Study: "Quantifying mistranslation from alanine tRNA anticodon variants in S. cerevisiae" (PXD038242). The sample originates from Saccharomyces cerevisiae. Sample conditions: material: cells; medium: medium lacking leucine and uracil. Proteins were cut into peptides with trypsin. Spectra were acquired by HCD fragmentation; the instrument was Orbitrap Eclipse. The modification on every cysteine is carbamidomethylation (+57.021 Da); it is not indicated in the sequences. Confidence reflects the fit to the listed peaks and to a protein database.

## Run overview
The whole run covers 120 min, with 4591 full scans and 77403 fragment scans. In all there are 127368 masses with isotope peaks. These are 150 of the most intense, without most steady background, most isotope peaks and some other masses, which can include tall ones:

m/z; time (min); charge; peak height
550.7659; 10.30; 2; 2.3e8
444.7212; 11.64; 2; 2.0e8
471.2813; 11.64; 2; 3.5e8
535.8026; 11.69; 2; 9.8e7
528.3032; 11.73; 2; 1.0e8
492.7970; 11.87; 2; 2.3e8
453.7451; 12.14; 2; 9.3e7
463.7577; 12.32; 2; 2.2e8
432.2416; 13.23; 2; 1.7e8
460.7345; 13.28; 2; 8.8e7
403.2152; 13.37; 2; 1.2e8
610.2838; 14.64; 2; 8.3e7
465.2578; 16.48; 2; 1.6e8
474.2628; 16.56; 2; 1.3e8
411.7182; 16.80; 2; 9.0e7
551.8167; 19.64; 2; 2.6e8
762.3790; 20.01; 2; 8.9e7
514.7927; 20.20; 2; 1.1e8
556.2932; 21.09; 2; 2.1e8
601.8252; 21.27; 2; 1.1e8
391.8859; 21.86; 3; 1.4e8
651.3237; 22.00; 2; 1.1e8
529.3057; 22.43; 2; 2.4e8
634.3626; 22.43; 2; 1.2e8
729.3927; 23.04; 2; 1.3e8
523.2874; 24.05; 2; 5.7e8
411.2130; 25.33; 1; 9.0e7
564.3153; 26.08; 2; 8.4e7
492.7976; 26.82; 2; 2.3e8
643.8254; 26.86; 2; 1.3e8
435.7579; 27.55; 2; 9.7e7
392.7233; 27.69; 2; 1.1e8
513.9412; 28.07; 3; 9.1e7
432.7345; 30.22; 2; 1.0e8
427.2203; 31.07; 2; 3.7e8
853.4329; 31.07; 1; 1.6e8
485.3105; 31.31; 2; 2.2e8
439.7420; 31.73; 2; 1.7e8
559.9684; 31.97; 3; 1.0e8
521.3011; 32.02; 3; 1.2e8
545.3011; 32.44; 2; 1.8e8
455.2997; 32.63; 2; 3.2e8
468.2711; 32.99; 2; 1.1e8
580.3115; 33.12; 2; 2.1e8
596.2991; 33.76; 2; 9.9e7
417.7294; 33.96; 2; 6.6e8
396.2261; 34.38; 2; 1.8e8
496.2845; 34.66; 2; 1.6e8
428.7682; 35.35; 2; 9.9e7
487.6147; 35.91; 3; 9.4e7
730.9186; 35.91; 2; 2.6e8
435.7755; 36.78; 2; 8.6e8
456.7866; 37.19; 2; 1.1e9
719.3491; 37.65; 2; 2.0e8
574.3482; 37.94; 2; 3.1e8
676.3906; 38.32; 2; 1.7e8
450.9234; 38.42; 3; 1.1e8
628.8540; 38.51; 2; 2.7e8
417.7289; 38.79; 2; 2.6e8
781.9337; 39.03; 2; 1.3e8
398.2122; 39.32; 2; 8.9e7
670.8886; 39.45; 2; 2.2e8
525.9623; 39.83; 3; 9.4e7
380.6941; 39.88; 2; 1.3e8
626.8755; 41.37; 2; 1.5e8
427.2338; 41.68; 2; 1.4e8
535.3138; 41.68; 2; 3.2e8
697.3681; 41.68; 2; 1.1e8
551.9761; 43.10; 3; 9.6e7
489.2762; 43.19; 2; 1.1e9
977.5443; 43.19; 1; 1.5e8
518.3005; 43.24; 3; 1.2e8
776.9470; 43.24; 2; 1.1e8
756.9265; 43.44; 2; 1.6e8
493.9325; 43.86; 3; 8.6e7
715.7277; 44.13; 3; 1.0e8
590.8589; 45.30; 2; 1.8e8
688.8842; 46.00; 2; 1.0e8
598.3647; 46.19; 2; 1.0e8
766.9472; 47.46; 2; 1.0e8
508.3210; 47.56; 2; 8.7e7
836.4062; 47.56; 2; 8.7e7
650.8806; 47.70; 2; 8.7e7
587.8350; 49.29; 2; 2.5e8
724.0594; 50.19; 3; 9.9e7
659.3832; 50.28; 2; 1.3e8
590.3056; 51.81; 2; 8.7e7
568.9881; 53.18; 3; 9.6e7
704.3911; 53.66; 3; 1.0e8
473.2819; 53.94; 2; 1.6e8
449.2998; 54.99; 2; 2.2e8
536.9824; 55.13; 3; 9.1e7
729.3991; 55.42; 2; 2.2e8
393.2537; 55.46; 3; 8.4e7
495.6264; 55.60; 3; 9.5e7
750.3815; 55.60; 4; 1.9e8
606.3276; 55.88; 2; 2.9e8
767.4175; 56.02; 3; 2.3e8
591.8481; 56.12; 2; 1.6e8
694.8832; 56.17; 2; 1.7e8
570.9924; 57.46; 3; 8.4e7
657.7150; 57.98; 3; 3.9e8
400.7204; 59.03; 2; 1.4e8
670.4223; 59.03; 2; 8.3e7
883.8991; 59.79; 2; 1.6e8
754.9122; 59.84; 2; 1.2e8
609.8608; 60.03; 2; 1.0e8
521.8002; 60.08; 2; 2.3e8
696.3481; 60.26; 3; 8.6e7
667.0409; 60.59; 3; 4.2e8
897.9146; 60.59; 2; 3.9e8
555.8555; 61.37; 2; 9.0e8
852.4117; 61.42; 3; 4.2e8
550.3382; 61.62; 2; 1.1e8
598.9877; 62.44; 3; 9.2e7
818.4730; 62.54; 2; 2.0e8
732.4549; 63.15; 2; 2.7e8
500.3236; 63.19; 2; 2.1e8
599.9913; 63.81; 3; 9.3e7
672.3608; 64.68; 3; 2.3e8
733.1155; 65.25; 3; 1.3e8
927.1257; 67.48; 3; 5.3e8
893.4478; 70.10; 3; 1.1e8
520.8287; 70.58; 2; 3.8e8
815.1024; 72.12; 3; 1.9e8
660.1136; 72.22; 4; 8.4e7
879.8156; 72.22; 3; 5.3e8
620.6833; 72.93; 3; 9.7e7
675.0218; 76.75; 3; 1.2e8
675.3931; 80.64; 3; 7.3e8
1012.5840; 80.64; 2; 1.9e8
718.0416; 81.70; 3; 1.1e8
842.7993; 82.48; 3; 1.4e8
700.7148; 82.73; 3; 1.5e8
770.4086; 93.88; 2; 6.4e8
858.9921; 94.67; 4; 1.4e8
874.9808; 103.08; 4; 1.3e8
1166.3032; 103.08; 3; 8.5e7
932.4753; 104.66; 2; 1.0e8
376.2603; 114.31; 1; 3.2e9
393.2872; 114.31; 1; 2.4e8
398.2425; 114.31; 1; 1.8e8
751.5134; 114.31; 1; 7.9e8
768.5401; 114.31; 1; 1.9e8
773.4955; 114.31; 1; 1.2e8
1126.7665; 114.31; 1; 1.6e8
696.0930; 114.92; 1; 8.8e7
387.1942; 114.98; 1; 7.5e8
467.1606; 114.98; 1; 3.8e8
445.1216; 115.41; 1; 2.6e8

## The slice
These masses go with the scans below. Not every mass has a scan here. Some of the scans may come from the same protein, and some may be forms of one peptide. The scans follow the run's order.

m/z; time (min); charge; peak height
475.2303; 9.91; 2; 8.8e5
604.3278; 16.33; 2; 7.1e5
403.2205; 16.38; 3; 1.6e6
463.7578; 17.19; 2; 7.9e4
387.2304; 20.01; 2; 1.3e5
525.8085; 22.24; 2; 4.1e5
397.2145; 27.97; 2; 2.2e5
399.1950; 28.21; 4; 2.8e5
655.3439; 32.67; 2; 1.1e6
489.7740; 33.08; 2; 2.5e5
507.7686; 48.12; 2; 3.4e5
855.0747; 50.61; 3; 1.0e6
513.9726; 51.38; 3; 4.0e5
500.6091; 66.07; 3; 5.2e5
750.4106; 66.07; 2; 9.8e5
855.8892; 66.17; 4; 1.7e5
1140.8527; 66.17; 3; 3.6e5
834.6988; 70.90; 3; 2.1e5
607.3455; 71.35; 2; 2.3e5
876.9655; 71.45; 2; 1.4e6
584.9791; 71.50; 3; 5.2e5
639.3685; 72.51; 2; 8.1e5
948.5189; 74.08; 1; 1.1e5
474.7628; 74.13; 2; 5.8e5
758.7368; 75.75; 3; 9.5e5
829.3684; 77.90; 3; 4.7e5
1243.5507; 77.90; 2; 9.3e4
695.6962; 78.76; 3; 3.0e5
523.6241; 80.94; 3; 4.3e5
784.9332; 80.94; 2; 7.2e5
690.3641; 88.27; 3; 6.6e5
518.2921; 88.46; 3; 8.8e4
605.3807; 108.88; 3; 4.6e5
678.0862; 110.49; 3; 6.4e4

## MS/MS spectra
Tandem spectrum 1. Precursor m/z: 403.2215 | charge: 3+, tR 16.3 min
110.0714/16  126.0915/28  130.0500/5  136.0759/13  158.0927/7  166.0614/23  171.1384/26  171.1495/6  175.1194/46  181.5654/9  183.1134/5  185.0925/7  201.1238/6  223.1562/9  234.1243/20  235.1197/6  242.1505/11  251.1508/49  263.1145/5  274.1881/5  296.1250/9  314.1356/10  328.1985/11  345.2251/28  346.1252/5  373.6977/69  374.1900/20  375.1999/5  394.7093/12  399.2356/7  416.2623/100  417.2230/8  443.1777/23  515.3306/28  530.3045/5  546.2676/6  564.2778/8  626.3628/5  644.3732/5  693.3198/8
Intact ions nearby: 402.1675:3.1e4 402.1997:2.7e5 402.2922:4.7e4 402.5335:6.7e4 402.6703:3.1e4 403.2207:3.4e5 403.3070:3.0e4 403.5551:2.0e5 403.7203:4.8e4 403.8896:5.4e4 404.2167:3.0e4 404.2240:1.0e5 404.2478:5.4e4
Assigned peaks: y(1) +R 175.1194, y(2) +K[+42.0106] 345.2251, y(3) +A 416.2623, y(4) +V 515.3306, y(5) +E 644.3732, b(2) +IH 251.1508, b(5) +PSE 564.2778, b(6) +E 693.3198, y(1)-NH3 158.0927, y(2)-NH3 328.1985, y(3)-NH3 399.2356, y(5)-H2O 626.3628, b(4)-H2O 417.2230, b(5)-H2O 546.2676, a(2) 223.1562, internal-PS 185.0925, internal-HP 235.1197, internal-AK[+42.0106] 242.1505, internal-PSE-H2O 296.1250, internal-PSE 314.1356, internal-SEE 346.1252, internal-PSEE 443.1777, immonium H 110.0714, immonium K(ac)-NH3 126.0915
Proposed peptide: IHPSEEVAK[+42.0106]R
Estimated confidence: very strong, 99%

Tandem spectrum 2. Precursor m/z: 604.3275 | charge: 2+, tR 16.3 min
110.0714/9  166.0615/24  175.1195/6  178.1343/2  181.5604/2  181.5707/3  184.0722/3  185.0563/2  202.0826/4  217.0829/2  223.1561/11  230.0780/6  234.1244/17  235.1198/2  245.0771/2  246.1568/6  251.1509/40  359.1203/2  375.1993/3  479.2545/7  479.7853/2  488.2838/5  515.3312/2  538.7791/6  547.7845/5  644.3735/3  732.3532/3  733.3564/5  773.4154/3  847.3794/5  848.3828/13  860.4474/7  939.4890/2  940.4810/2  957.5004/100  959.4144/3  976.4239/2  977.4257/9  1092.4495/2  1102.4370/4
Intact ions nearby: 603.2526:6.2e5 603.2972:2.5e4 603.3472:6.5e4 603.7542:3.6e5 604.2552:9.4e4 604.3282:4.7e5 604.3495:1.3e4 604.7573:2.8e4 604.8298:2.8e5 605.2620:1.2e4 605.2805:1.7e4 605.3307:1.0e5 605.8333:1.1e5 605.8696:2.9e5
The same neutral mass as scan 1, in a different charge state and at about the same time. Recurring here: that scan's b(2), y(1), y(4) and y(5).
Assigned peaks: y(1) +R 175.1195, y(4) +VAK[+42.0106] 515.3312, y(5) +E 644.3735, y(6) +E 773.4154, y(7) +S 860.4474, y(8) +P 957.5004, y(8)^2 479.2545, y(9)^2 +H 547.7845, b(2) +IH 251.1509, y(8)-H2O 939.4890, y(8)-NH3 940.4810, y(9)-H2O^2 538.7791, a(2) 223.1561, internal-SE 217.0829, internal-HP 235.1198, immonium H 110.0714
Proposed peptide: IHPSEEVAK[+42.0106]R
Estimated confidence: very strong, 99%
Another precursor seems to contribute: NDEDEDLEAR, charge 2, m/z 603.25; its peaks: b(2) 230.0780, y(2) 246.1568, b(3) 359.1203, y(3) 375.1993, y(4) 488.2838, y(6) 732.3532, y(7) 847.3794, y(8) 976.4239

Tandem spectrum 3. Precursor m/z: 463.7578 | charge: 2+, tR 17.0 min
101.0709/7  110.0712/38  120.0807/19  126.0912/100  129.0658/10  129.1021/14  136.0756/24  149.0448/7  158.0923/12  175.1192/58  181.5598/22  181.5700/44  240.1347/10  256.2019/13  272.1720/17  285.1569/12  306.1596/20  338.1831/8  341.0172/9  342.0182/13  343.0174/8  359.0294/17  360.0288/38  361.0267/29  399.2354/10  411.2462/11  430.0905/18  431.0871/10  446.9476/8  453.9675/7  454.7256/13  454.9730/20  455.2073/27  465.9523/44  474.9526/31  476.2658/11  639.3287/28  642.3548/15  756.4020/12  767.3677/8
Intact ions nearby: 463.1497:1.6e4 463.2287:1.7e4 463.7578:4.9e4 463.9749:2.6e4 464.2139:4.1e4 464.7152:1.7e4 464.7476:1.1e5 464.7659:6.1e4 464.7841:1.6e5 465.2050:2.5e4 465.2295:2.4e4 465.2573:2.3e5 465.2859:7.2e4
Assigned peaks: y(1) +R 175.1192, y(2) +P 272.1720, y(5) +LQE 642.3548, y(6) +N 756.4020, b(2) +K[+42.0106]N 285.1569, y(1)-NH3 158.0923, immonium Q 101.0709, immonium K(ac)-NH3 126.0912
Proposed peptide: K[+42.0106]NLQEPR
Estimated confidence: very strong, 98%

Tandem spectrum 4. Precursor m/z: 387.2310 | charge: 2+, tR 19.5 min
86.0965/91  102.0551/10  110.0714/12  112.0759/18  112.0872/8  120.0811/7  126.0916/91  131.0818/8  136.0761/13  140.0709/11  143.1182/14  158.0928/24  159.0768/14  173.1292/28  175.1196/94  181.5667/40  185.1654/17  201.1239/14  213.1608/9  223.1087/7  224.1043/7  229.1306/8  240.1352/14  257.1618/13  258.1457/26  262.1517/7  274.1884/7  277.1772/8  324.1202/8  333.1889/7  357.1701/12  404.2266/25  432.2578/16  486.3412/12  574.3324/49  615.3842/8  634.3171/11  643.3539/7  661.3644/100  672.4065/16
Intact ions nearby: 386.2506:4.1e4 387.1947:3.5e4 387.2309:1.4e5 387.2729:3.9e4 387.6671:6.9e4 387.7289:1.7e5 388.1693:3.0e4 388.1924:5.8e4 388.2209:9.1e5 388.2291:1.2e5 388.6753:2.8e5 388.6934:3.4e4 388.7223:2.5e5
Assigned peaks: y(1) +R 175.1196, y(2) +V 274.1884, y(4) +VI 486.3412, y(5) +E 615.3842, y(6) +G 672.4065, b(2) +TG 159.0768, y(1)-NH3 158.0928, y(2)-NH3 257.1618, a(2) 131.0818, immonium L/I 86.0965, immonium E 102.0551, immonium R-NH3 112.0872
Proposed peptide: TGEVIVR
Estimated confidence: strong, 85%
Another precursor seems to contribute: ISGLSAAR, charge 2, m/z 387.73; its peaks: b(2) 201.1239, b(3) 258.1457, y(4) 404.2266, y(6) 574.3324, y(7) 661.3644

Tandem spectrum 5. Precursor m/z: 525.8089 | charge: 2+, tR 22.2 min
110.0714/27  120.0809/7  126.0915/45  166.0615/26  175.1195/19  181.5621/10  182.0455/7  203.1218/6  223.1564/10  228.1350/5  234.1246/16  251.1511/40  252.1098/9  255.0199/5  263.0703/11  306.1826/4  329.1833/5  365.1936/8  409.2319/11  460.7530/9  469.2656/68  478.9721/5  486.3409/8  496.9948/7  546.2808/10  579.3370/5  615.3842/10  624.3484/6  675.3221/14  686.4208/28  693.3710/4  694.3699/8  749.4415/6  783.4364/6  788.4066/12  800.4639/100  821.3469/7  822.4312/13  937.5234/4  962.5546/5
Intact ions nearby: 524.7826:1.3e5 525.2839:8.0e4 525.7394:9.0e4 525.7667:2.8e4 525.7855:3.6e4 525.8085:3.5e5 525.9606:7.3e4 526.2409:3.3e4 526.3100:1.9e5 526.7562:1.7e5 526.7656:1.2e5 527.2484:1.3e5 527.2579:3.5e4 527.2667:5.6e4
Assigned peaks: y(1) +R 175.1195, y(4) +VLV 486.3409, y(5) +E 615.3842, y(6) +A 686.4208, y(7) +N 800.4639, y(8) +H 937.5234, y(8)^2 469.2656, b(2) +IH 251.1511, b(3) +N 365.1936, y(7)-NH3 783.4364, y(8)-NH3^2 460.7530, a(2) 223.1564, internal-HN 252.1098, immonium H 110.0714
Proposed peptide: IHNAEVLVR
Estimated confidence: very strong, 99%

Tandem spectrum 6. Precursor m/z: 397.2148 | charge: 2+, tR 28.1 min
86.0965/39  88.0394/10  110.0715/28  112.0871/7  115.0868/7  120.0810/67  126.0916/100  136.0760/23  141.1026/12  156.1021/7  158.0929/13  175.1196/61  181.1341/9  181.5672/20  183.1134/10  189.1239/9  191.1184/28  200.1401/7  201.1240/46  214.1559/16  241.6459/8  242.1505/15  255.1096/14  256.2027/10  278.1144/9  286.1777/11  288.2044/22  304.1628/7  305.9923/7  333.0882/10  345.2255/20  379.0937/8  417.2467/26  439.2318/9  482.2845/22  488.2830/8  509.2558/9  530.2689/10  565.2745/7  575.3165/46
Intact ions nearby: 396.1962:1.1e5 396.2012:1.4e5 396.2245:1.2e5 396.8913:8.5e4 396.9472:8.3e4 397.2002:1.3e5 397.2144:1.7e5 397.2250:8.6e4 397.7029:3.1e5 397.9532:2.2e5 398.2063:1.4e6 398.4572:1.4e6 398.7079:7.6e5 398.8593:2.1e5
Assigned peaks: y(1) +R 175.1196, y(2) +I 288.2044, y(3) +E 417.2467, y(4) +A 488.2830, y(5) +S 575.3165, y(1)-NH3 158.0929, a(2) 191.1184, immonium L/I 86.0965, immonium R-NH3 112.0871, immonium F 120.0810
Proposed peptide: AFSAEIR
Estimated confidence: very strong, 99%

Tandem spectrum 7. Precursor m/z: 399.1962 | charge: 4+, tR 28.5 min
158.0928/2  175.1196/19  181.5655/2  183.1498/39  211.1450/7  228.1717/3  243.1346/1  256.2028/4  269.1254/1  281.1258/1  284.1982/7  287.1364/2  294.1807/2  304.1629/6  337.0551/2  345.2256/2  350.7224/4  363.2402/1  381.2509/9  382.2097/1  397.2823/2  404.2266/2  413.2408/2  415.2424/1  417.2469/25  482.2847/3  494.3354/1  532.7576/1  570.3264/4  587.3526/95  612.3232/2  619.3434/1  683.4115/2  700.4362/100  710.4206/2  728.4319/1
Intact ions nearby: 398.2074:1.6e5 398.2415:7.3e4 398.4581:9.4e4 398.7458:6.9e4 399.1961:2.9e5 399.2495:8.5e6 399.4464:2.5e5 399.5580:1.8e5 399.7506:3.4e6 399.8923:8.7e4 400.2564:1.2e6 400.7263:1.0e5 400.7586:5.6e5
Assigned peaks: y(1) +R 175.1196, y(4) +GIH 482.2847, y(5) +H 619.3434, y(9)^2 532.7576, y(1)-NH3 158.0928
Proposed peptide: NNSTIGDLCHGIHR
Estimated confidence: strong, 90%

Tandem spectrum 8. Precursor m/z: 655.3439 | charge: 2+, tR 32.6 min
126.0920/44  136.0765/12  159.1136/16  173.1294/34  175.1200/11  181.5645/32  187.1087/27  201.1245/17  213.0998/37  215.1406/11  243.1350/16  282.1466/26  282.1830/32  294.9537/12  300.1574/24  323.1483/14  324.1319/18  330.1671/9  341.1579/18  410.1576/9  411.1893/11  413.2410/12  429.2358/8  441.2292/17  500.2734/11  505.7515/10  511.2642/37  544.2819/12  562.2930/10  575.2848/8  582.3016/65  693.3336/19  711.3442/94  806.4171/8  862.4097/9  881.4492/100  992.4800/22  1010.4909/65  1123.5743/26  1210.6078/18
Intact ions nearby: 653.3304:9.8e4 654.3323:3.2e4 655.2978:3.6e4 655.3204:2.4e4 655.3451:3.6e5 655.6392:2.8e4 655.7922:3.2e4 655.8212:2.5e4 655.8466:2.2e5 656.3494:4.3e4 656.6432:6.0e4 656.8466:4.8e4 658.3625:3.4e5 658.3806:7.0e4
Assigned peaks: y(2) +HG 213.0998, y(3) +Q 341.1579, y(4) +K[+42.0106] 511.2642, y(5) +A 582.3016, y(6) +E 711.3442, y(7) +K[+42.0106] 881.4492, y(7)^2 441.2292, y(8) +E 1010.4909, y(8)^2 505.7515, y(9) +L 1123.5743, y(9)^2 562.2930, y(10) +S 1210.6078, b(2) +VS 187.1087, b(4) +LE 429.2358, y(3)-H2O 323.1483, y(3)-NH3 324.1319, y(6)-H2O 693.3336, y(8)-H2O 992.4800, b(3)-H2O 282.1830, a(2) 159.1136, internal-SL-CO 173.1294, internal-SL 201.1245, internal-LE-CO 215.1406, internal-LE 243.1350, internal-EK[+42.0106]-H2O 282.1466, internal-EK[+42.0106] 300.1574, internal-SLE 330.1671, internal-LEK[+42.0106] 413.2410, internal-SLEK[+42.0106] 500.2734, immonium K(ac)-NH3 126.0920
Proposed peptide: VSLEK[+42.0106]EAK[+42.0106]QHG
Estimated confidence: strong, 90%

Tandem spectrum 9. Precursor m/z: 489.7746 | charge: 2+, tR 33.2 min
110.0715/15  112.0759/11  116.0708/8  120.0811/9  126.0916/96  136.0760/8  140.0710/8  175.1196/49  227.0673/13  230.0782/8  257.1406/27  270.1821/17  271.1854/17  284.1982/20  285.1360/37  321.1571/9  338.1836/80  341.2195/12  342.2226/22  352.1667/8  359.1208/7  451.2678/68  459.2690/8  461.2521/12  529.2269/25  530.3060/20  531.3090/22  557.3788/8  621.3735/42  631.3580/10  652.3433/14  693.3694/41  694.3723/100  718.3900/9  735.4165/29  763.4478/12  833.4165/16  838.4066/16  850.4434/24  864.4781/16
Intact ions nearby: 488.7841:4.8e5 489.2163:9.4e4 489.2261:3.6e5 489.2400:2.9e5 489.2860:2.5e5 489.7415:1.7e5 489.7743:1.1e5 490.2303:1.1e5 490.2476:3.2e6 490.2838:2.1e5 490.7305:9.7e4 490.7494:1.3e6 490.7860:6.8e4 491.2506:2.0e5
Assigned peaks: y(1) +R 175.1196, y(6) 763.4478, y(7) +T 864.4781, immonium F 120.0811, immonium K(ac)-NH3 126.0916
Proposed peptide: NTGFLK[+42.0106]TR
Estimated confidence: strong, 90%

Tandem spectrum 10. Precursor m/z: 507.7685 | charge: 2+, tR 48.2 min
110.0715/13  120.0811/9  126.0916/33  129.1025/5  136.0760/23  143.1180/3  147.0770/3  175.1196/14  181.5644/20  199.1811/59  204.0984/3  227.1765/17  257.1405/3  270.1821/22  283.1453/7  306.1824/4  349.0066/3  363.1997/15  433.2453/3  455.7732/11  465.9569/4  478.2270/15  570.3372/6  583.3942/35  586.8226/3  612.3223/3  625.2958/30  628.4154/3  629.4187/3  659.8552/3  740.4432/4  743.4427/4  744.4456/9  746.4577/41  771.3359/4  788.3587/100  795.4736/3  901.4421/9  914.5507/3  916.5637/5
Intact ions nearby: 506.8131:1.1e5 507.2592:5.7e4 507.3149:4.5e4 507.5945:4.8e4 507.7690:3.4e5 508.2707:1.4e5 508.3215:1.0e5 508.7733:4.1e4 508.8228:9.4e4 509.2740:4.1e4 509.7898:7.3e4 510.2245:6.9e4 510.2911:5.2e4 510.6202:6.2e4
Assigned peaks: y(1) +R 175.1196, y(3) +TS 363.1997, y(4) +D 478.2270, y(5) +F 625.2958, y(6) +Y 788.3587, y(7) +I 901.4421, b(2) +LI 227.1765, y(6)-NH3 771.3359, a(2) 199.1811, immonium F 120.0811, immonium Y 136.0760
Proposed peptide: LIYFDTSR
Estimated confidence: very strong, 98%

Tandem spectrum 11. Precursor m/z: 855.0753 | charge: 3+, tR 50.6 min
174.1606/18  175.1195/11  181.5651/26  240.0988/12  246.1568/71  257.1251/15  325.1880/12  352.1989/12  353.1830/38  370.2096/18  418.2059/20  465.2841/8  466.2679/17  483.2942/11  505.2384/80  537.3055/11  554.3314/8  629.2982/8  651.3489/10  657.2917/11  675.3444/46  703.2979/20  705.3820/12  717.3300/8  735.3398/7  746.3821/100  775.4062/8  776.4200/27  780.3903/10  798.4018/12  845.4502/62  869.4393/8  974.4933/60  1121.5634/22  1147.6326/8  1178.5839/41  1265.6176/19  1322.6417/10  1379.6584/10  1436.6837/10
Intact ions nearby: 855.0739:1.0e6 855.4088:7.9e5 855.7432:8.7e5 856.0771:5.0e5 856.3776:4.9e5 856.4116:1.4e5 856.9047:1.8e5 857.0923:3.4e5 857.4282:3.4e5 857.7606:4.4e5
Assigned peaks: y(1) +R 175.1195, y(2) +A 246.1568, y(4) +GD 418.2059, y(5) +S 505.2384, y(6) +K[+42.0106] 675.3444, y(7) +A 746.3821, y(8) +V 845.4502, y(9) +E 974.4933, y(10) +F 1121.5634, y(11) +G 1178.5839, y(12) +S 1265.6176, y(13) +G 1322.6417, y(14) +G 1379.6584, y(15) +G 1436.6837, b(2) +QQ 257.1251, b(3) +L 370.2096, b(4) +L 483.2942, b(5) +A 554.3314, b(7) +DE 798.4018, b(8) +A 869.4393, b(2)-NH3 240.0988, b(3)-H2O 352.1989, b(3)-NH3 353.1830, b(4)-H2O 465.2841, b(4)-NH3 466.2679, b(5)-NH3 537.3055, b(6)-H2O 651.3489, b(7)-H2O 780.3903
Proposed peptide: QQLLADEAGSGGGGGSGFEVAK[+42.0106]SGDAR
Estimated confidence: very strong, 99%

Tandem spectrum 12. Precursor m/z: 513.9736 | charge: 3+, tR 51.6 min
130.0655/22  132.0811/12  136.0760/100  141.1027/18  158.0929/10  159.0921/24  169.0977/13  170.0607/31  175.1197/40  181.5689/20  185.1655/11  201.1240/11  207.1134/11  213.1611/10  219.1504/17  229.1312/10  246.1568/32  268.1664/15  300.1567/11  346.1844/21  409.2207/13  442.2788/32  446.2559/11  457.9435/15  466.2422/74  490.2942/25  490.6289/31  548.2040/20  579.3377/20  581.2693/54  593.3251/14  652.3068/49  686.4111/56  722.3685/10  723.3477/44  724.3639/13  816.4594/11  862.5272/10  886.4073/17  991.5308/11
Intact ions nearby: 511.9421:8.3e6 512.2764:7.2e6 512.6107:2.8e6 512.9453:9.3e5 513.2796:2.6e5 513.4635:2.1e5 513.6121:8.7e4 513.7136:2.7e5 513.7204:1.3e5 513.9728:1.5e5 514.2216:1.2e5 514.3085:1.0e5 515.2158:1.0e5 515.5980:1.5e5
Assigned peaks: y(1) +R 175.1197, y(4) +PLG 442.2788, y(5) +H 579.3377, y(7) +K[+42.0106]I 862.5272, y(11)^2 686.4111, y(11)^3 457.9435, y(12)^3 +P 490.2942, b(2) +AP 169.0977, y(1)-NH3 158.0929, a(2) 141.1027, internal-PLG 268.1664, y(12)^3 M+1 490.6289
Proposed peptide: APPELK[+42.0106]K[+42.0106]IHPLGR
Estimated confidence: very weak, 35%

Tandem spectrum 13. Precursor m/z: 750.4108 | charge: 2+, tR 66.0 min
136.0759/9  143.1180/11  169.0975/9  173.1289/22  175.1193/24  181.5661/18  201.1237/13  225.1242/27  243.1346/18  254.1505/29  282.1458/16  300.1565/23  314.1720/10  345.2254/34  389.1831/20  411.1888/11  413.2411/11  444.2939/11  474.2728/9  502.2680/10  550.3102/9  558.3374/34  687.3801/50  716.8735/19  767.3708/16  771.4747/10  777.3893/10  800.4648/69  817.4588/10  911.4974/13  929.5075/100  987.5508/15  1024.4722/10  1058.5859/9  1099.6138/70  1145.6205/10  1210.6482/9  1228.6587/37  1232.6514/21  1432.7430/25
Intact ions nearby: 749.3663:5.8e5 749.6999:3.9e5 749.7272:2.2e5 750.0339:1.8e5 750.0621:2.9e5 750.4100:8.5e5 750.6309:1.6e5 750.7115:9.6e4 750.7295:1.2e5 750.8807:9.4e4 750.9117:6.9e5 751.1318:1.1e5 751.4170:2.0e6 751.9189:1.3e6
Assigned peaks: y(1) +R 175.1193, y(3) +GI 345.2254, y(4) +V 444.2939, y(5) +N 558.3374, y(6) +E 687.3801, y(7) +L 800.4648, y(8) +E 929.5075, y(9) +K[+42.0106] 1099.6138, y(9)^2 550.3102, y(10) +E 1228.6587, y(8)-H2O 911.4974, y(10)-H2O 1210.6482, b(3)-H2O 254.1505, internal-SL-CO 173.1289, internal-SL 201.1237, internal-LE-H2O 225.1242, internal-LE 243.1346, internal-EK[+42.0106]-H2O 282.1458, internal-EK[+42.0106] 300.1565, internal-LEK[+42.0106] 413.2411, immonium K(ac) 143.1180
Proposed peptide: ASLEK[+42.0106]ELENVGIR
Estimated confidence: very strong, 99%

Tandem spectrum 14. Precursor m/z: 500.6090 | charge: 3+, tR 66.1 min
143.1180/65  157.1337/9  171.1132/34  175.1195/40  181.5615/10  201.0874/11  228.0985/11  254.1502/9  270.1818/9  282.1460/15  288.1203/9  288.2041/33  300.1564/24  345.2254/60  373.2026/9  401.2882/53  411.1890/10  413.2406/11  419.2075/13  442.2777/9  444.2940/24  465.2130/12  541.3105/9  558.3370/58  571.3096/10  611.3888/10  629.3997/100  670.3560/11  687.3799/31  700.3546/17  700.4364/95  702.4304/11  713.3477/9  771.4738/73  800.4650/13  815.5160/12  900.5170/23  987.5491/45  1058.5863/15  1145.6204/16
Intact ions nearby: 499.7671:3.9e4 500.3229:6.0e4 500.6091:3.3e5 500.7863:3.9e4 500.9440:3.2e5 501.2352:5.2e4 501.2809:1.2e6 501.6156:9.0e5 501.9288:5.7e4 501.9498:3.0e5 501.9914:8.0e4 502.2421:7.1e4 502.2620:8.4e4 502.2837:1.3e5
The same neutral mass as scan 13, in a different charge state and at about the same time. Shared peaks include that scan's y(1), y(3), y(4), y(5), y(6) and y(7).
Assigned peaks: y(1) +R 175.1195, y(2) +I 288.2041, y(3) +G 345.2254, y(4) +V 444.2940, y(5) +N 558.3370, y(6) +E 687.3799, y(7) +L 800.4650, b(5) 571.3096, b(6) +E 700.3546, y(5)-NH3 541.3105, y(6)-NH3 670.3560, b(3)-H2O 254.1502, internal-VGI 270.1818, internal-LEK[+42.0106] 413.2406, immonium K(ac) 143.1180
Proposed peptide: ASLEK[+42.0106]ELENVGIR
Estimated confidence: strong, 95%

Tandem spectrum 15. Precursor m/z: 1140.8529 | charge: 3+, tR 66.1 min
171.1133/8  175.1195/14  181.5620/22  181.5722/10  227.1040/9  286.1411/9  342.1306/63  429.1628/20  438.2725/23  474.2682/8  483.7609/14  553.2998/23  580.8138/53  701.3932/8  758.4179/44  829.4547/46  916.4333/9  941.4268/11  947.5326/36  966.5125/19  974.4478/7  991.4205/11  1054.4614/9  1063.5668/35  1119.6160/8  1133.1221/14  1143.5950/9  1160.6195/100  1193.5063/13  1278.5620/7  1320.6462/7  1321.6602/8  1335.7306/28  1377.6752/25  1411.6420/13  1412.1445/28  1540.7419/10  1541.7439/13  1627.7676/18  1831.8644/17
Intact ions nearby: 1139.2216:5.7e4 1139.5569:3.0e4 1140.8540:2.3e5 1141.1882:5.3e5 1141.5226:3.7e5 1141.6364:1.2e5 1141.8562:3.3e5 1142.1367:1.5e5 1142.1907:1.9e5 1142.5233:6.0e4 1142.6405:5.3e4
Assigned peaks: y(1) +R 175.1195, y(4) +GLE 474.2682, y(7) +GGI 701.3932, y(8) +G 758.4179, y(9) +A 829.4547, y(10) +H 966.5125, y(10)^2 483.7609, y(11) +P 1063.5668, y(12) +P 1160.6195, y(12)^2 580.8138, y(13) +C 1320.6462, y(14) +G 1377.6752, y(15) +Y 1540.7419, y(16) +S 1627.7676, y(18) +GF 1831.8644, y(18)^2 916.4333, y(26)^2 1411.6420, b(2) +GL 171.1133, y(12)-NH3 1143.5950, internal-PE 227.1040, internal-K[+42.0106]D 286.1411, internal-PED 342.1306, internal-SPED 429.1628, internal-PGLK[+42.0106] 438.2725, internal-PGLK[+42.0106]D 553.2998, y(13) M+1 1321.6602, y(26)^2 M+1 1412.1445, y(15) M+1 1541.7439
Proposed peptide: GLSPEDPGLK[+42.0106]DYCDGFSYGCPPHAGGGIGLER
Estimated confidence: strong, 90%

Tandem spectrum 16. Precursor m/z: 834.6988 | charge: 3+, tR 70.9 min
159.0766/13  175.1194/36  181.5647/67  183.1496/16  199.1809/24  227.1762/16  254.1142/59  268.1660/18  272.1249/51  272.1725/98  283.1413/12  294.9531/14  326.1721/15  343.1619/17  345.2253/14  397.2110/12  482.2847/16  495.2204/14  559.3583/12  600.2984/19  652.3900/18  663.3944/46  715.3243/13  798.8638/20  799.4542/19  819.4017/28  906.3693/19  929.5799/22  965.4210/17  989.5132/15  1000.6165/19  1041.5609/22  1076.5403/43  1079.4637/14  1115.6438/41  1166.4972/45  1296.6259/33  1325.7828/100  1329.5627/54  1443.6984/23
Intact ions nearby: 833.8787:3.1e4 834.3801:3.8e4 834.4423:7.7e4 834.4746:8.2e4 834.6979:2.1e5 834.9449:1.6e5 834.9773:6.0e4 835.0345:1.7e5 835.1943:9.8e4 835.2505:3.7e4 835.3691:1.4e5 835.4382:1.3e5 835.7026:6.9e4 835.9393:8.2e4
Assigned peaks: y(1) +R 175.1194, y(4) +FFM 600.2984, y(5) +D 715.3243, y(7) +SY 965.4210, y(8) +N 1079.4637, y(9) +S 1166.4972, y(10) +Y 1329.5627, y(12)^2 +PK[+42.0106] 798.8638, b(8) 906.3693, internal-PAN 283.1413, internal-PDPAN 495.2204
Proposed peptide: YTM[+15.9949]PDPANPK[+42.0106]YSNSYDFFMR
Estimated confidence: strong, 90%

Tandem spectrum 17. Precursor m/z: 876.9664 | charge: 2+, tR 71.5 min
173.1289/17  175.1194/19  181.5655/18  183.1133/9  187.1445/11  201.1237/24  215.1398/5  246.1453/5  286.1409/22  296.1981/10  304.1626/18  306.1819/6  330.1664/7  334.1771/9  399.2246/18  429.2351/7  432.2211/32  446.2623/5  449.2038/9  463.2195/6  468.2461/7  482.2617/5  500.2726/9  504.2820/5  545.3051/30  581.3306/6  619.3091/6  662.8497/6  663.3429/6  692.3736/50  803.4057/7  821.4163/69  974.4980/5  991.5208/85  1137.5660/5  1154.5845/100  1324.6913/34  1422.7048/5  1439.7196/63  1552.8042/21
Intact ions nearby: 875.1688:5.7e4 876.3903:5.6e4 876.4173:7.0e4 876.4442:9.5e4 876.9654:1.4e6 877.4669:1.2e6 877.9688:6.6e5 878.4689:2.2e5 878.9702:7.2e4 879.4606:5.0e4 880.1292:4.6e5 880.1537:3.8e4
Assigned peaks: y(1) +R 175.1194, y(2) +E 304.1626, y(3) +Q 432.2211, y(4) +L 545.3051, y(5) +F 692.3736, y(6) +E 821.4163, y(7) +K[+42.0106] 991.5208, y(8) +Y 1154.5845, y(9) +K[+42.0106] 1324.6913, y(9)^2 662.8497, y(10) +D 1439.7196, y(11) +I 1552.8042, b(2) +VT 201.1237, b(4) +ID 429.2351, y(6)-H2O 803.4057, y(7)-NH3 974.4980, y(8)-NH3 1137.5660, y(10)-NH3 1422.7048, b(2)-H2O 183.1133, b(3)-H2O 296.1981, b(5)-H2O 581.3306, a(2) 173.1289, internal-TI-CO 187.1445, internal-TI 215.1398, internal-DK[+42.0106] 286.1409, internal-K[+42.0106]Y-CO 306.1819, internal-TID 330.1664, internal-K[+42.0106]Y 334.1771, internal-IDK[+42.0106] 399.2246, internal-DK[+42.0106]Y 449.2038, internal-YK[+42.0106]E 463.2195, internal-TIDK[+42.0106] 500.2726, internal-K[+42.0106]YK[+42.0106] 504.2820, internal-DK[+42.0106]YK[+42.0106] 619.3091
Proposed peptide: VTIDK[+42.0106]YK[+42.0106]EFLQER
Estimated confidence: strong, 90%

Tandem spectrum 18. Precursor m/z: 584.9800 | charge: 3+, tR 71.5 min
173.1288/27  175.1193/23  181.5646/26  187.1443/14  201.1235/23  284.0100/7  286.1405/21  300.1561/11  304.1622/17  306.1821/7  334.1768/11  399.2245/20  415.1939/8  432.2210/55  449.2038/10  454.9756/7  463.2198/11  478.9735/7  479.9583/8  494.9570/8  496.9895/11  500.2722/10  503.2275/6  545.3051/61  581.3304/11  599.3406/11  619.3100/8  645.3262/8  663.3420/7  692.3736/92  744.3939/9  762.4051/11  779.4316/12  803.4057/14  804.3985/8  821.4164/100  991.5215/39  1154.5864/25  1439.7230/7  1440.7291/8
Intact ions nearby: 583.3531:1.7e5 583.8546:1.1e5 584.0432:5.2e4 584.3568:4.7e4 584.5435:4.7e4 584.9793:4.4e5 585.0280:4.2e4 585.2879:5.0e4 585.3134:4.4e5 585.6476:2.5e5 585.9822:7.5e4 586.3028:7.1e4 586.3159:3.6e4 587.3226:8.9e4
Same neutral mass as scan 17, at another charge and at about the same time. The peaks in common include that scan's y(2), y(3), y(4), y(5), y(6), y(7), y(8) and y(10).
Assigned peaks: y(1) +R 175.1193, y(2) +E 304.1622, y(3) +Q 432.2210, y(4) +L 545.3051, y(5) +F 692.3736, y(6) +E 821.4164, y(7) +K[+42.0106] 991.5215, y(8) +Y 1154.5864, y(10) +DK[+42.0106] 1439.7230, b(2) +VT 201.1235, b(5) +IDK[+42.0106] 599.3406, b(6) +Y 762.4051, y(3)-NH3 415.1939, y(6)-H2O 803.4057, b(5)-H2O 581.3304, b(6)-H2O 744.3939, a(2) 173.1288, internal-DK[+42.0106] 286.1405, internal-K[+42.0106]E 300.1561, internal-K[+42.0106]Y-CO 306.1821, internal-K[+42.0106]Y 334.1768, internal-IDK[+42.0106] 399.2245, internal-DK[+42.0106]Y 449.2038, internal-YK[+42.0106]E 463.2198, internal-TIDK[+42.0106] 500.2722, internal-DK[+42.0106]YK[+42.0106] 619.3100, y(10) M+1 1440.7291
Proposed peptide: VTIDK[+42.0106]YK[+42.0106]EFLQER
Estimated confidence: strong, 90%

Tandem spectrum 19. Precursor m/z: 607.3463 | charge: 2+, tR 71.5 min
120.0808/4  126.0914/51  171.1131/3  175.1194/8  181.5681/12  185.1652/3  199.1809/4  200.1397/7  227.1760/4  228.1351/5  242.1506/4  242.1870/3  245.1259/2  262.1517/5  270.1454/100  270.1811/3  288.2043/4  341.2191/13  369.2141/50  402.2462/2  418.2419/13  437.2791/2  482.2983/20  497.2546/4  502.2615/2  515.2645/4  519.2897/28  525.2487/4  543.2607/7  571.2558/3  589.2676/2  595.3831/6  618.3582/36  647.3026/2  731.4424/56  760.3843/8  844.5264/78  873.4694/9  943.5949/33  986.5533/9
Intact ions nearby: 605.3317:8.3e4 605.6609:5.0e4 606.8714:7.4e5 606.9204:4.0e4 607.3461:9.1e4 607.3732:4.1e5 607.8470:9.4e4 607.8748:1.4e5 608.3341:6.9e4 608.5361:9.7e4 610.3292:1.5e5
Assigned peaks: y(1) +R 175.1194, y(2) +L 288.2043, y(5) +EDD 647.3026, y(6) +L 760.3843, y(7) +I 873.4694, y(8) +L 986.5533, b(2) +NL 228.1351, b(3) +L 341.2191, b(4)-NH3 437.2791, a(2) 200.1397
Proposed peptide: NLLILEDDLR
Estimated confidence: strong, 90%

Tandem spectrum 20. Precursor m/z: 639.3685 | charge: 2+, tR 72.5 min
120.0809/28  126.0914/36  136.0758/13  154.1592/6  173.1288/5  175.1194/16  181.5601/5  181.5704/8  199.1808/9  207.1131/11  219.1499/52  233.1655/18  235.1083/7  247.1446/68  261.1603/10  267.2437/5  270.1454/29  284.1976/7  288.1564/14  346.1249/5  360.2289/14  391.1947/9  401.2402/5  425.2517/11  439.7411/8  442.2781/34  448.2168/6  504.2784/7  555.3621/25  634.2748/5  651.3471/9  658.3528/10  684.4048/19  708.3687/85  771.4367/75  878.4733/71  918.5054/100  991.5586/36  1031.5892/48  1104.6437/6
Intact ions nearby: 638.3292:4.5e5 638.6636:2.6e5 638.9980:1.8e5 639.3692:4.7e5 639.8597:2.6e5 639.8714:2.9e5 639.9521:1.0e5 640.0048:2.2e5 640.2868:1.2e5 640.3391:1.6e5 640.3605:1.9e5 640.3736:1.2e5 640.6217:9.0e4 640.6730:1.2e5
Assigned peaks: y(1) +R 175.1194, y(3) +PK[+42.0106] 442.2781, y(4) +L 555.3621, y(5) +E 684.4048, y(6) +S 771.4367, y(7) +F 918.5054, y(8) +I 1031.5892, b(2) +VF 247.1446, b(3) +I 360.2289, y(3)-NH3 425.2517, a(2) 219.1499, internal-FS-CO 207.1131, internal-FI-CO 233.1655, internal-FS 235.1083, internal-FI 261.1603, immonium F 120.0809, immonium K(ac)-NH3 126.0914
Proposed peptide: VFIFSELPK[+42.0106]R
Estimated confidence: very strong, 99%

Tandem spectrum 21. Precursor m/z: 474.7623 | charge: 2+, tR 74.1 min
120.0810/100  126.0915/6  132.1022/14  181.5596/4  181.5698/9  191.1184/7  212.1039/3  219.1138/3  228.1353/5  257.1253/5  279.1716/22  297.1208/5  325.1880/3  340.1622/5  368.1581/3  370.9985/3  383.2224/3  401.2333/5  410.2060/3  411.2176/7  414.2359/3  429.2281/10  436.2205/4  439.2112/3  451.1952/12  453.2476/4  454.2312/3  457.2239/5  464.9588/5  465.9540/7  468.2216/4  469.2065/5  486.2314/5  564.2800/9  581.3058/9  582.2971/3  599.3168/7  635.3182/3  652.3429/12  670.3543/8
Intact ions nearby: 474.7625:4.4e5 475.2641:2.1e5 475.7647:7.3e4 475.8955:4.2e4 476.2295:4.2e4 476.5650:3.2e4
Assigned peaks: y(1) +L 132.1022, y(2) +F 279.1716, b(2) +QQ 257.1253, b(5) +GAT 486.2314, b(6) +L 599.3168, b(7) +A 670.3543, b(3)-NH3 297.1208, b(4)-NH3 368.1581, b(5)-H2O 468.2216, b(5)-NH3 469.2065, b(6)-H2O 581.3058, b(7)-H2O 652.3429, internal-AF-CO 191.1184, internal-AF 219.1138, immonium F 120.0810
Proposed peptide: QQGATLAFL
Estimated confidence: very strong, 99%

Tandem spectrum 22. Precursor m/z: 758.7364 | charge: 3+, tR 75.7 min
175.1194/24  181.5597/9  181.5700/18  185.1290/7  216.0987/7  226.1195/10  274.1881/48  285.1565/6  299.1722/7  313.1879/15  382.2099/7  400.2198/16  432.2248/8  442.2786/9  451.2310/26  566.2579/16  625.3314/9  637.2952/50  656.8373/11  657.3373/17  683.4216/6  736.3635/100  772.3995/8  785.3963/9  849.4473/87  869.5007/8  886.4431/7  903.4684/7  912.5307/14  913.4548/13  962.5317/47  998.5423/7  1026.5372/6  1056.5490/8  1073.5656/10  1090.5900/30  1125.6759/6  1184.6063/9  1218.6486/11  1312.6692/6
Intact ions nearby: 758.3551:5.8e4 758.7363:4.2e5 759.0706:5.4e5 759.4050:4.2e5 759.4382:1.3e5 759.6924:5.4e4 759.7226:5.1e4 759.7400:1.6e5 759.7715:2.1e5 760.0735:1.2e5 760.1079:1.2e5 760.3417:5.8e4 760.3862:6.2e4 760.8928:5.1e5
Assigned peaks: y(1) +R 175.1194, y(3) +FE 451.2310, y(3)^2 226.1195, y(4) +D 566.2579, y(5) +A 637.2952, y(6) +V 736.3635, y(7) +I 849.4473, y(8) +L 962.5317, y(9) +Q 1090.5900, y(10) +Q 1218.6486, b(2) +LA 185.1290, b(3) +Q 313.1879, b(4) +S 400.2198, b(6) +PQ 625.3314, b(7) +F 772.3995, b(8) +N 886.4431, b(9) +K[+42.0106] 1056.5490, b(10) +Q 1184.6063, b(11) +Q 1312.6692, b(11)^2 656.8373, y(9)-NH3 1073.5656, b(4)-H2O 382.2099, internal-QS 216.0987, internal-NK[+42.0106] 285.1565, internal-K[+42.0106]Q 299.1722, internal-FNK[+42.0106] 432.2248, internal-PQFNK[+42.0106] 657.3373, internal-PQFNK[+42.0106]Q 785.3963
Proposed peptide: LAQSPQFNK[+42.0106]QQLIVADFER
Estimated confidence: very strong, 99%

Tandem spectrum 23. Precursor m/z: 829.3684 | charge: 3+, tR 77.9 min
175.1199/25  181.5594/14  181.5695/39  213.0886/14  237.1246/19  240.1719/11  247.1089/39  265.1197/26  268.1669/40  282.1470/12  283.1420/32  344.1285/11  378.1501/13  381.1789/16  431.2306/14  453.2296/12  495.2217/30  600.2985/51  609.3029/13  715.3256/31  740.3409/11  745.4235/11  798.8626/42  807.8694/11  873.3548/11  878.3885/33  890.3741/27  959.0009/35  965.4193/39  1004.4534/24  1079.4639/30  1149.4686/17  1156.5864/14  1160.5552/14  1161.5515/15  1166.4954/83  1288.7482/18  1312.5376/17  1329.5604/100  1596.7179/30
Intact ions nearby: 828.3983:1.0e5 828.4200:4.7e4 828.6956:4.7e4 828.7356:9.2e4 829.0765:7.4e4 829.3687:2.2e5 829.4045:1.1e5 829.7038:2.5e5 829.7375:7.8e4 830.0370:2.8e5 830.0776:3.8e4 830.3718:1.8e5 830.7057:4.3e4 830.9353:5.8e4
Against scan 16, this peptide measures about 15.99 Da lighter. Recurring here: scan 16's y(1), y(4), y(5), y(7), y(8), y(9), y(10) and y(12)^2. Moved by the same mass: that scan's b(8) to 890.3741.
Assigned peaks: y(1) +R 175.1199, y(3) +FM 453.2296, y(4) +F 600.2985, y(5) +D 715.3256, y(6) +Y 878.3885, y(7) +S 965.4193, y(8) +N 1079.4639, y(9) +S 1166.4954, y(10) +Y 1329.5604, y(12) +PK[+42.0106] 1596.7179, y(12)^2 798.8626, b(2) +YT 265.1197, b(8) 890.3741, y(9)-NH3 1149.4686, y(10)-NH3 1312.5376, b(2)-H2O 247.1089, b(3)-H2O 378.1501, b(8)-NH3 873.3548, a(2) 237.1246, internal-PD 213.0886, internal-PK[+42.0106]-CO 240.1719, internal-PK[+42.0106] 268.1669, internal-PAN 283.1420, internal-MPD 344.1285, internal-PDPA 381.1789, internal-PK[+42.0106]Y 431.2306, internal-PDPAN 495.2217
Proposed peptide: YTMPDPANPK[+42.0106]YSNSYDFFMR
Estimated confidence: very strong, 99%

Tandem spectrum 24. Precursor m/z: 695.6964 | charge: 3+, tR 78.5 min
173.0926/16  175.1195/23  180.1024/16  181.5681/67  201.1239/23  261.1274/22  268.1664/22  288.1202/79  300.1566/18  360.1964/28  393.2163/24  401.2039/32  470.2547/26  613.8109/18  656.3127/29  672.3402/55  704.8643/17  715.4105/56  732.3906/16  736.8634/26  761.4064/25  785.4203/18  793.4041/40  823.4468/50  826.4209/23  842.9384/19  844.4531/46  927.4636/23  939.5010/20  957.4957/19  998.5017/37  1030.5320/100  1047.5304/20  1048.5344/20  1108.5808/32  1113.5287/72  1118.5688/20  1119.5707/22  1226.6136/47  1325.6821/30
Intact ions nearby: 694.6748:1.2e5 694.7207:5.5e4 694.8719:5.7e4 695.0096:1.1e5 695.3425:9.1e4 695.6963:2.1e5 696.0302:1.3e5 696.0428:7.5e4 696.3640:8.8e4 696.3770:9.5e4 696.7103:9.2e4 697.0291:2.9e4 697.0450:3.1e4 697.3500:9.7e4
Assigned peaks: y(1) +R 175.1195, y(5) 656.3127, y(6) +K[+42.0106] 826.4209, y(7) +T 927.4636, y(8) +A 998.5017, y(9) +D 1113.5287, y(10) +L 1226.6136, y(10)^2 613.8109, y(11) +V 1325.6821, y(12)^2 +M[+15.9949] 736.8634, y(13)^2 +L 793.4041, y(14)^2 +V 842.9384, b(2) +TA 173.0926, b(3) +D 288.1202, b(4) +L 401.2039, y(12)-CH4SO^2 704.8643, y(13)-CH4SO^2 761.4064, internal-ADL 300.1566, internal-VLM[+15.9949] 360.1964
Proposed peptide: TADLVLM[+15.9949]VLDATK[+42.0106]SEHQR
Estimated confidence: very strong, 99%

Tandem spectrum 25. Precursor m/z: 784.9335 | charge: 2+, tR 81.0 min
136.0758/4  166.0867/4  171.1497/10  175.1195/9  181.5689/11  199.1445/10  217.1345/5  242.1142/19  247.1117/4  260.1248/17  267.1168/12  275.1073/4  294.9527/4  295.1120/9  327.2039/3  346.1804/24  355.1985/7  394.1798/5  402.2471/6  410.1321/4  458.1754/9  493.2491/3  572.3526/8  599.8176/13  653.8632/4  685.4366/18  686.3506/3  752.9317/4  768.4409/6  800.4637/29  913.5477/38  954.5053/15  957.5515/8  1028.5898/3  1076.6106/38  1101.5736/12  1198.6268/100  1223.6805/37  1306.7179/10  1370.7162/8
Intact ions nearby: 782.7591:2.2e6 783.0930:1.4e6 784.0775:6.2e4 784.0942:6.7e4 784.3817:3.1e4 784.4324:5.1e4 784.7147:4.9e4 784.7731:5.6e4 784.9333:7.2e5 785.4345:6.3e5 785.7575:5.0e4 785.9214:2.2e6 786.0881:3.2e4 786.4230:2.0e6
Assigned peaks: y(1) +R 175.1195, y(3) +NI 402.2471, y(4) +K[+42.0106] 572.3526, y(5) +L 685.4366, y(6) +D 800.4637, y(7) +L 913.5477, y(8) +Y 1076.6106, y(9) +F 1223.6805, y(10) +M[+15.9949] 1370.7162, b(2) +VV 199.1445, b(3) +M[+15.9949] 346.1804, b(4) +F 493.2491, y(10)-CH4SO 1306.7179, a(2) 171.1497, p-CH4SO^2 752.9317, internal-VM[+15.9949] 247.1117, internal-M[+15.9949]F-CO 267.1168, internal-M[+15.9949]F 295.1120, internal-VM[+15.9949]F 394.1798, internal-M[+15.9949]FY 458.1754, immonium Y 136.0758
Proposed peptide: VVM[+15.9949]FYLDLK[+42.0106]NIR
Estimated confidence: very strong, 99%

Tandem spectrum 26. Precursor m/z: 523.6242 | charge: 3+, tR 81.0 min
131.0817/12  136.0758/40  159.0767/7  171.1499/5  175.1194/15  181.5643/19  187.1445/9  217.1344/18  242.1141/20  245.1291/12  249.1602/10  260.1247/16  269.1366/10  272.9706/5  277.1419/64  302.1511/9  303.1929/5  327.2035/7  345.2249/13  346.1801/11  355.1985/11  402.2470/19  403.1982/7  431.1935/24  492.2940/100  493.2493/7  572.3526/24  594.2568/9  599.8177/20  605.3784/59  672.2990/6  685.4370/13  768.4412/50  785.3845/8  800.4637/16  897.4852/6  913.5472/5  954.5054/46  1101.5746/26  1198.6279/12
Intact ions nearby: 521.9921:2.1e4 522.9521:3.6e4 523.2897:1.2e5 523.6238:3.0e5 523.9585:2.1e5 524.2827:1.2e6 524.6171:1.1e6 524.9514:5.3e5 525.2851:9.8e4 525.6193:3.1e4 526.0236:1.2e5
The same neutral mass as scan 25, at another charge and at about the same time. Recurring here: that scan's b(3), b(4), y(1), y(3), y(4), y(5), y(6) and y(7).
Assigned peaks: y(1) +R 175.1194, y(3) +NI 402.2470, y(4) +K[+42.0106] 572.3526, y(5) +L 685.4370, y(6) +D 800.4637, y(7) +L 913.5472, b(3) +VVM[+15.9949] 346.1801, b(4) +F 493.2493, a(2) 171.1499, immonium Y 136.0758
Proposed peptide: VVM[+15.9949]FYLDLK[+42.0106]NIR
Estimated confidence: very strong, 99%

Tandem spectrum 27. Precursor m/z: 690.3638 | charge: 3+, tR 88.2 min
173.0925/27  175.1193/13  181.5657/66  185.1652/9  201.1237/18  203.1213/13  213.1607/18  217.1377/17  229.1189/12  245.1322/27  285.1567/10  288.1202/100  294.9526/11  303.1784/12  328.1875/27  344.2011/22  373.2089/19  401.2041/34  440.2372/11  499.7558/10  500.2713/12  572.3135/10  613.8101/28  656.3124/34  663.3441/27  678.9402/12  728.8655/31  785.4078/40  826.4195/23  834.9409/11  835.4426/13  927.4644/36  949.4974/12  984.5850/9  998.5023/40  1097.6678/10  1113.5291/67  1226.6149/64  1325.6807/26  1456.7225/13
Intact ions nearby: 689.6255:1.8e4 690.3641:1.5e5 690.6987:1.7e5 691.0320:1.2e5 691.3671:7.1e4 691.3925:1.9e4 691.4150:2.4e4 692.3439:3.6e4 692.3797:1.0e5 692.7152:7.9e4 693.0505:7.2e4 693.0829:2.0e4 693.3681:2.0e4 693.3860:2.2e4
Compared with scan 24, the neutral mass is about 16.00 Da lighter. The peaks in common include that scan's y(5), y(6), y(7), y(8), y(9), y(10), y(10)^2 and y(11). Moved by the same mass, divided by the ion's charge: scan 24's y(12)^2 to 728.8655, y(13)^2 to 785.4078, y(14)^2 to 834.9409.
Assigned peaks: y(1) +R 175.1193, y(2) +Q 303.1784, y(3) +H 440.2372, y(5) +SE 656.3124, y(6) +K[+42.0106] 826.4195, y(7) +T 927.4644, y(8) +A 998.5023, y(8)^2 499.7558, y(9) +D 1113.5291, y(10) +L 1226.6149, y(10)^2 613.8101, y(11) +V 1325.6807, y(11)^2 663.3441, y(12) +M 1456.7225, y(12)^2 728.8655, y(13)^2 +L 785.4078, y(14)^2 +V 834.9409, b(2) +TA 173.0925, b(3) +D 288.1202, b(4) +L 401.2041, b(5) +V 500.2713, a(4) 373.2089, internal-LV-CO 185.1652, internal-DL-CO 201.1237, internal-LV 213.1607, internal-LM-CO 217.1377, internal-DL 229.1189, internal-LM 245.1322, internal-DLV 328.1875, internal-VLM 344.2011, y(14)^2 M+1 835.4426
Proposed peptide: TADLVLMVLDATK[+42.0106]SEHQR
Estimated confidence: very strong, 99%

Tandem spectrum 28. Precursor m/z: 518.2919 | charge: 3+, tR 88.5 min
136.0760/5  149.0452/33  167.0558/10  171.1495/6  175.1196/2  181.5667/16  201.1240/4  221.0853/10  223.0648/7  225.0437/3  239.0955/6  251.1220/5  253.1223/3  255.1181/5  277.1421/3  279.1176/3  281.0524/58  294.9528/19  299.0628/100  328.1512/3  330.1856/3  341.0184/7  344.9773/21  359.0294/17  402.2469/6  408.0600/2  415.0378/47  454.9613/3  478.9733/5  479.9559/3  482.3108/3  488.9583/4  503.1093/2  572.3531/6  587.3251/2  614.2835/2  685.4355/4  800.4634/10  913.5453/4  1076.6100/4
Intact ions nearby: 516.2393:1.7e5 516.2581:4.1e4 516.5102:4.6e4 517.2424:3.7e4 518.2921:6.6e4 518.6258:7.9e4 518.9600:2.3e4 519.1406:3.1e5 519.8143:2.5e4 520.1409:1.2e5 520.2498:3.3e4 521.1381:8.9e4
Compared with scan 26, the neutral mass is about 16.00 Da lighter. The peaks in common include scan 26's y(1), y(3), y(4), y(5), y(6) and y(7). Shifted by that mass: scan 26's b(3) to 330.1856.
Assigned peaks: y(1) +R 175.1196, y(3) +NI 402.2469, y(4) +K[+42.0106] 572.3531, y(5) +L 685.4355, y(6) +D 800.4634, y(7) +L 913.5453, y(8) +Y 1076.6100, b(3) +VVM 330.1856, a(2) 171.1495, immonium Y 136.0760
Proposed peptide: VVMFYLDLK[+42.0106]NIR
Estimated confidence: strong, 90%

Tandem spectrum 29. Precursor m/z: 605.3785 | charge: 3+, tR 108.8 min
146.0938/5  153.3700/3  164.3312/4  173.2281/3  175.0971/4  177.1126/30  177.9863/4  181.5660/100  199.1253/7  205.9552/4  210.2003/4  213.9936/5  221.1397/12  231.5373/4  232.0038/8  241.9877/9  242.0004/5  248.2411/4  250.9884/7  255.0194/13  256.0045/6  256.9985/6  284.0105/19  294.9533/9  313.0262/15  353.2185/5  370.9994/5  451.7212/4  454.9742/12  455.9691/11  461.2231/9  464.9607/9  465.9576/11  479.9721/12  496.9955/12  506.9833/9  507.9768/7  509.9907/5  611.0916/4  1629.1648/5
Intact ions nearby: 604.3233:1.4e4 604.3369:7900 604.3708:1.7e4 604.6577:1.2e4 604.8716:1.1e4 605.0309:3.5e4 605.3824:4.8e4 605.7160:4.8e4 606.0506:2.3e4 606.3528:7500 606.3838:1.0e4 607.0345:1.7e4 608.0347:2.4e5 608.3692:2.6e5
Assigned peaks: -
Proposed peptide: no reliable match

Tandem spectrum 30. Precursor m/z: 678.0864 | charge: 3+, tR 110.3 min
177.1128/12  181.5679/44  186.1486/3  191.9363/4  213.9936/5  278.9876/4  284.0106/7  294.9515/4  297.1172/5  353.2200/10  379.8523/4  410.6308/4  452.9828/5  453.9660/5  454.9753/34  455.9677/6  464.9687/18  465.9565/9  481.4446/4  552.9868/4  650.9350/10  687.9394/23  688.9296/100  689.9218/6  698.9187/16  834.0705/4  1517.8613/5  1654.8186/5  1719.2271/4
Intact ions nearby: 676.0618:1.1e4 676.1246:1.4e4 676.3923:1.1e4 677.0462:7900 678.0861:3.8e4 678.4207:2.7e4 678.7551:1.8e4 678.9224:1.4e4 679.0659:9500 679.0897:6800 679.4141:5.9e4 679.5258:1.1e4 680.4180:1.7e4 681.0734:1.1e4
Assigned peaks: -
Proposed peptide: no peptide assigned

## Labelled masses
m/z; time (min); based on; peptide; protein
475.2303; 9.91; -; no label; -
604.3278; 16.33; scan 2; IHPSEEVAK[+42.0106]R; SUR2
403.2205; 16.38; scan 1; IHPSEEVAK[+42.0106]R; SUR2
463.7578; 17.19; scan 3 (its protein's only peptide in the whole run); K[+42.0106]NLQEPR; BIR1 (rests on one peptide)
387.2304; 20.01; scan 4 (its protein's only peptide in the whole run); TGEVIVR; YPL108W (rests on one peptide)
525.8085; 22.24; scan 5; IHNAEVLVR; RBG2
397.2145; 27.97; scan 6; AFSAEIR; SPO7
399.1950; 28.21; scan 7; NNSTIGDLCHGIHR; RBG2
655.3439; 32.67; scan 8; VSLEK[+42.0106]EAK[+42.0106]QHG; ERV2
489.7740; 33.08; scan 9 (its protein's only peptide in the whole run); NTGFLK[+42.0106]TR; MKS1 (rests on one peptide)
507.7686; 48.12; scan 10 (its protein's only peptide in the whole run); LIYFDTSR; PRP42 (rests on one peptide)
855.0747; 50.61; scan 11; QQLLADEAGSGGGGGSGFEVAK[+42.0106]SGDAR; RBG2
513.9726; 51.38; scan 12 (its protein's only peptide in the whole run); APPELK[+42.0106]K[+42.0106]IHPLGR (only a guess); GTT1, if the peptide is right (rests on one peptide)
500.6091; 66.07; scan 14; ASLEK[+42.0106]ELENVGIR; RBG2
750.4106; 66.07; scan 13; ASLEK[+42.0106]ELENVGIR; RBG2
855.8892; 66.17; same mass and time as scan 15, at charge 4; GLSPEDPGLK[+42.0106]DYCDGFSYGCPPHAGGGIGLER; DPS1
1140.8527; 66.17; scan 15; GLSPEDPGLK[+42.0106]DYCDGFSYGCPPHAGGGIGLER; DPS1
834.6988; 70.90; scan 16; YTM[+15.9949]PDPANPK[+42.0106]YSNSYDFFMR; DPS1
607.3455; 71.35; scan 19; NLLILEDDLR; SPO7
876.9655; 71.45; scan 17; VTIDK[+42.0106]YK[+42.0106]EFLQER; SUR2
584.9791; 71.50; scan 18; VTIDK[+42.0106]YK[+42.0106]EFLQER; SUR2
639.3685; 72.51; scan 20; VFIFSELPK[+42.0106]R; DPS1
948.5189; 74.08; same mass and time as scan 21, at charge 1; QQGATLAFL; DPS1
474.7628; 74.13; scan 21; QQGATLAFL; DPS1
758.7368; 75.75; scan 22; LAQSPQFNK[+42.0106]QQLIVADFER; DPS1
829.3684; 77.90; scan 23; YTMPDPANPK[+42.0106]YSNSYDFFMR; DPS1
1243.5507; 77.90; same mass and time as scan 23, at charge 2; YTMPDPANPK[+42.0106]YSNSYDFFMR; DPS1
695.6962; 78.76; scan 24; TADLVLM[+15.9949]VLDATK[+42.0106]SEHQR; RBG2
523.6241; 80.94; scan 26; VVM[+15.9949]FYLDLK[+42.0106]NIR; DPS1
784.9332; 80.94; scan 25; VVM[+15.9949]FYLDLK[+42.0106]NIR; DPS1
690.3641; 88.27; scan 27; TADLVLMVLDATK[+42.0106]SEHQR; RBG2
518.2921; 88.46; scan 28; VVMFYLDLK[+42.0106]NIR; DPS1
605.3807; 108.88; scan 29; no label; -
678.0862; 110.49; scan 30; no label; -

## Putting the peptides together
- Scans 1, 2, 17 and 18: 2 peptides of Sphingolipid C4-hydroxylase SUR2 (SUR2, P38992). These scans cover residues 81-90 and 312-324 of its 349 residues.
- Scans 5, 7, 11, 13, 14, 24 and 27: 5 peptides of Ribosome-interacting GTPase 2 (RBG2, P53295). These scans cover residues 39-65, 140-170, 214-222 and 315-328 of its 368 residues.
- Scans 6 and 19: 2 peptides of Sporulation-specific protein SPO7 (SPO7, P18410). These scans cover residues 53-62 and 223-229 of its 259 residues.
- Scans 15, 16, 20, 21, 22, 23, 25, 26 and 28: 6 peptides of Aspartate--tRNA ligase, cytoplasmic (DPS1, P04802). These scans cover residues 120-128, 298-316, 363-372, 456-475 and 500-543 of its 557 residues.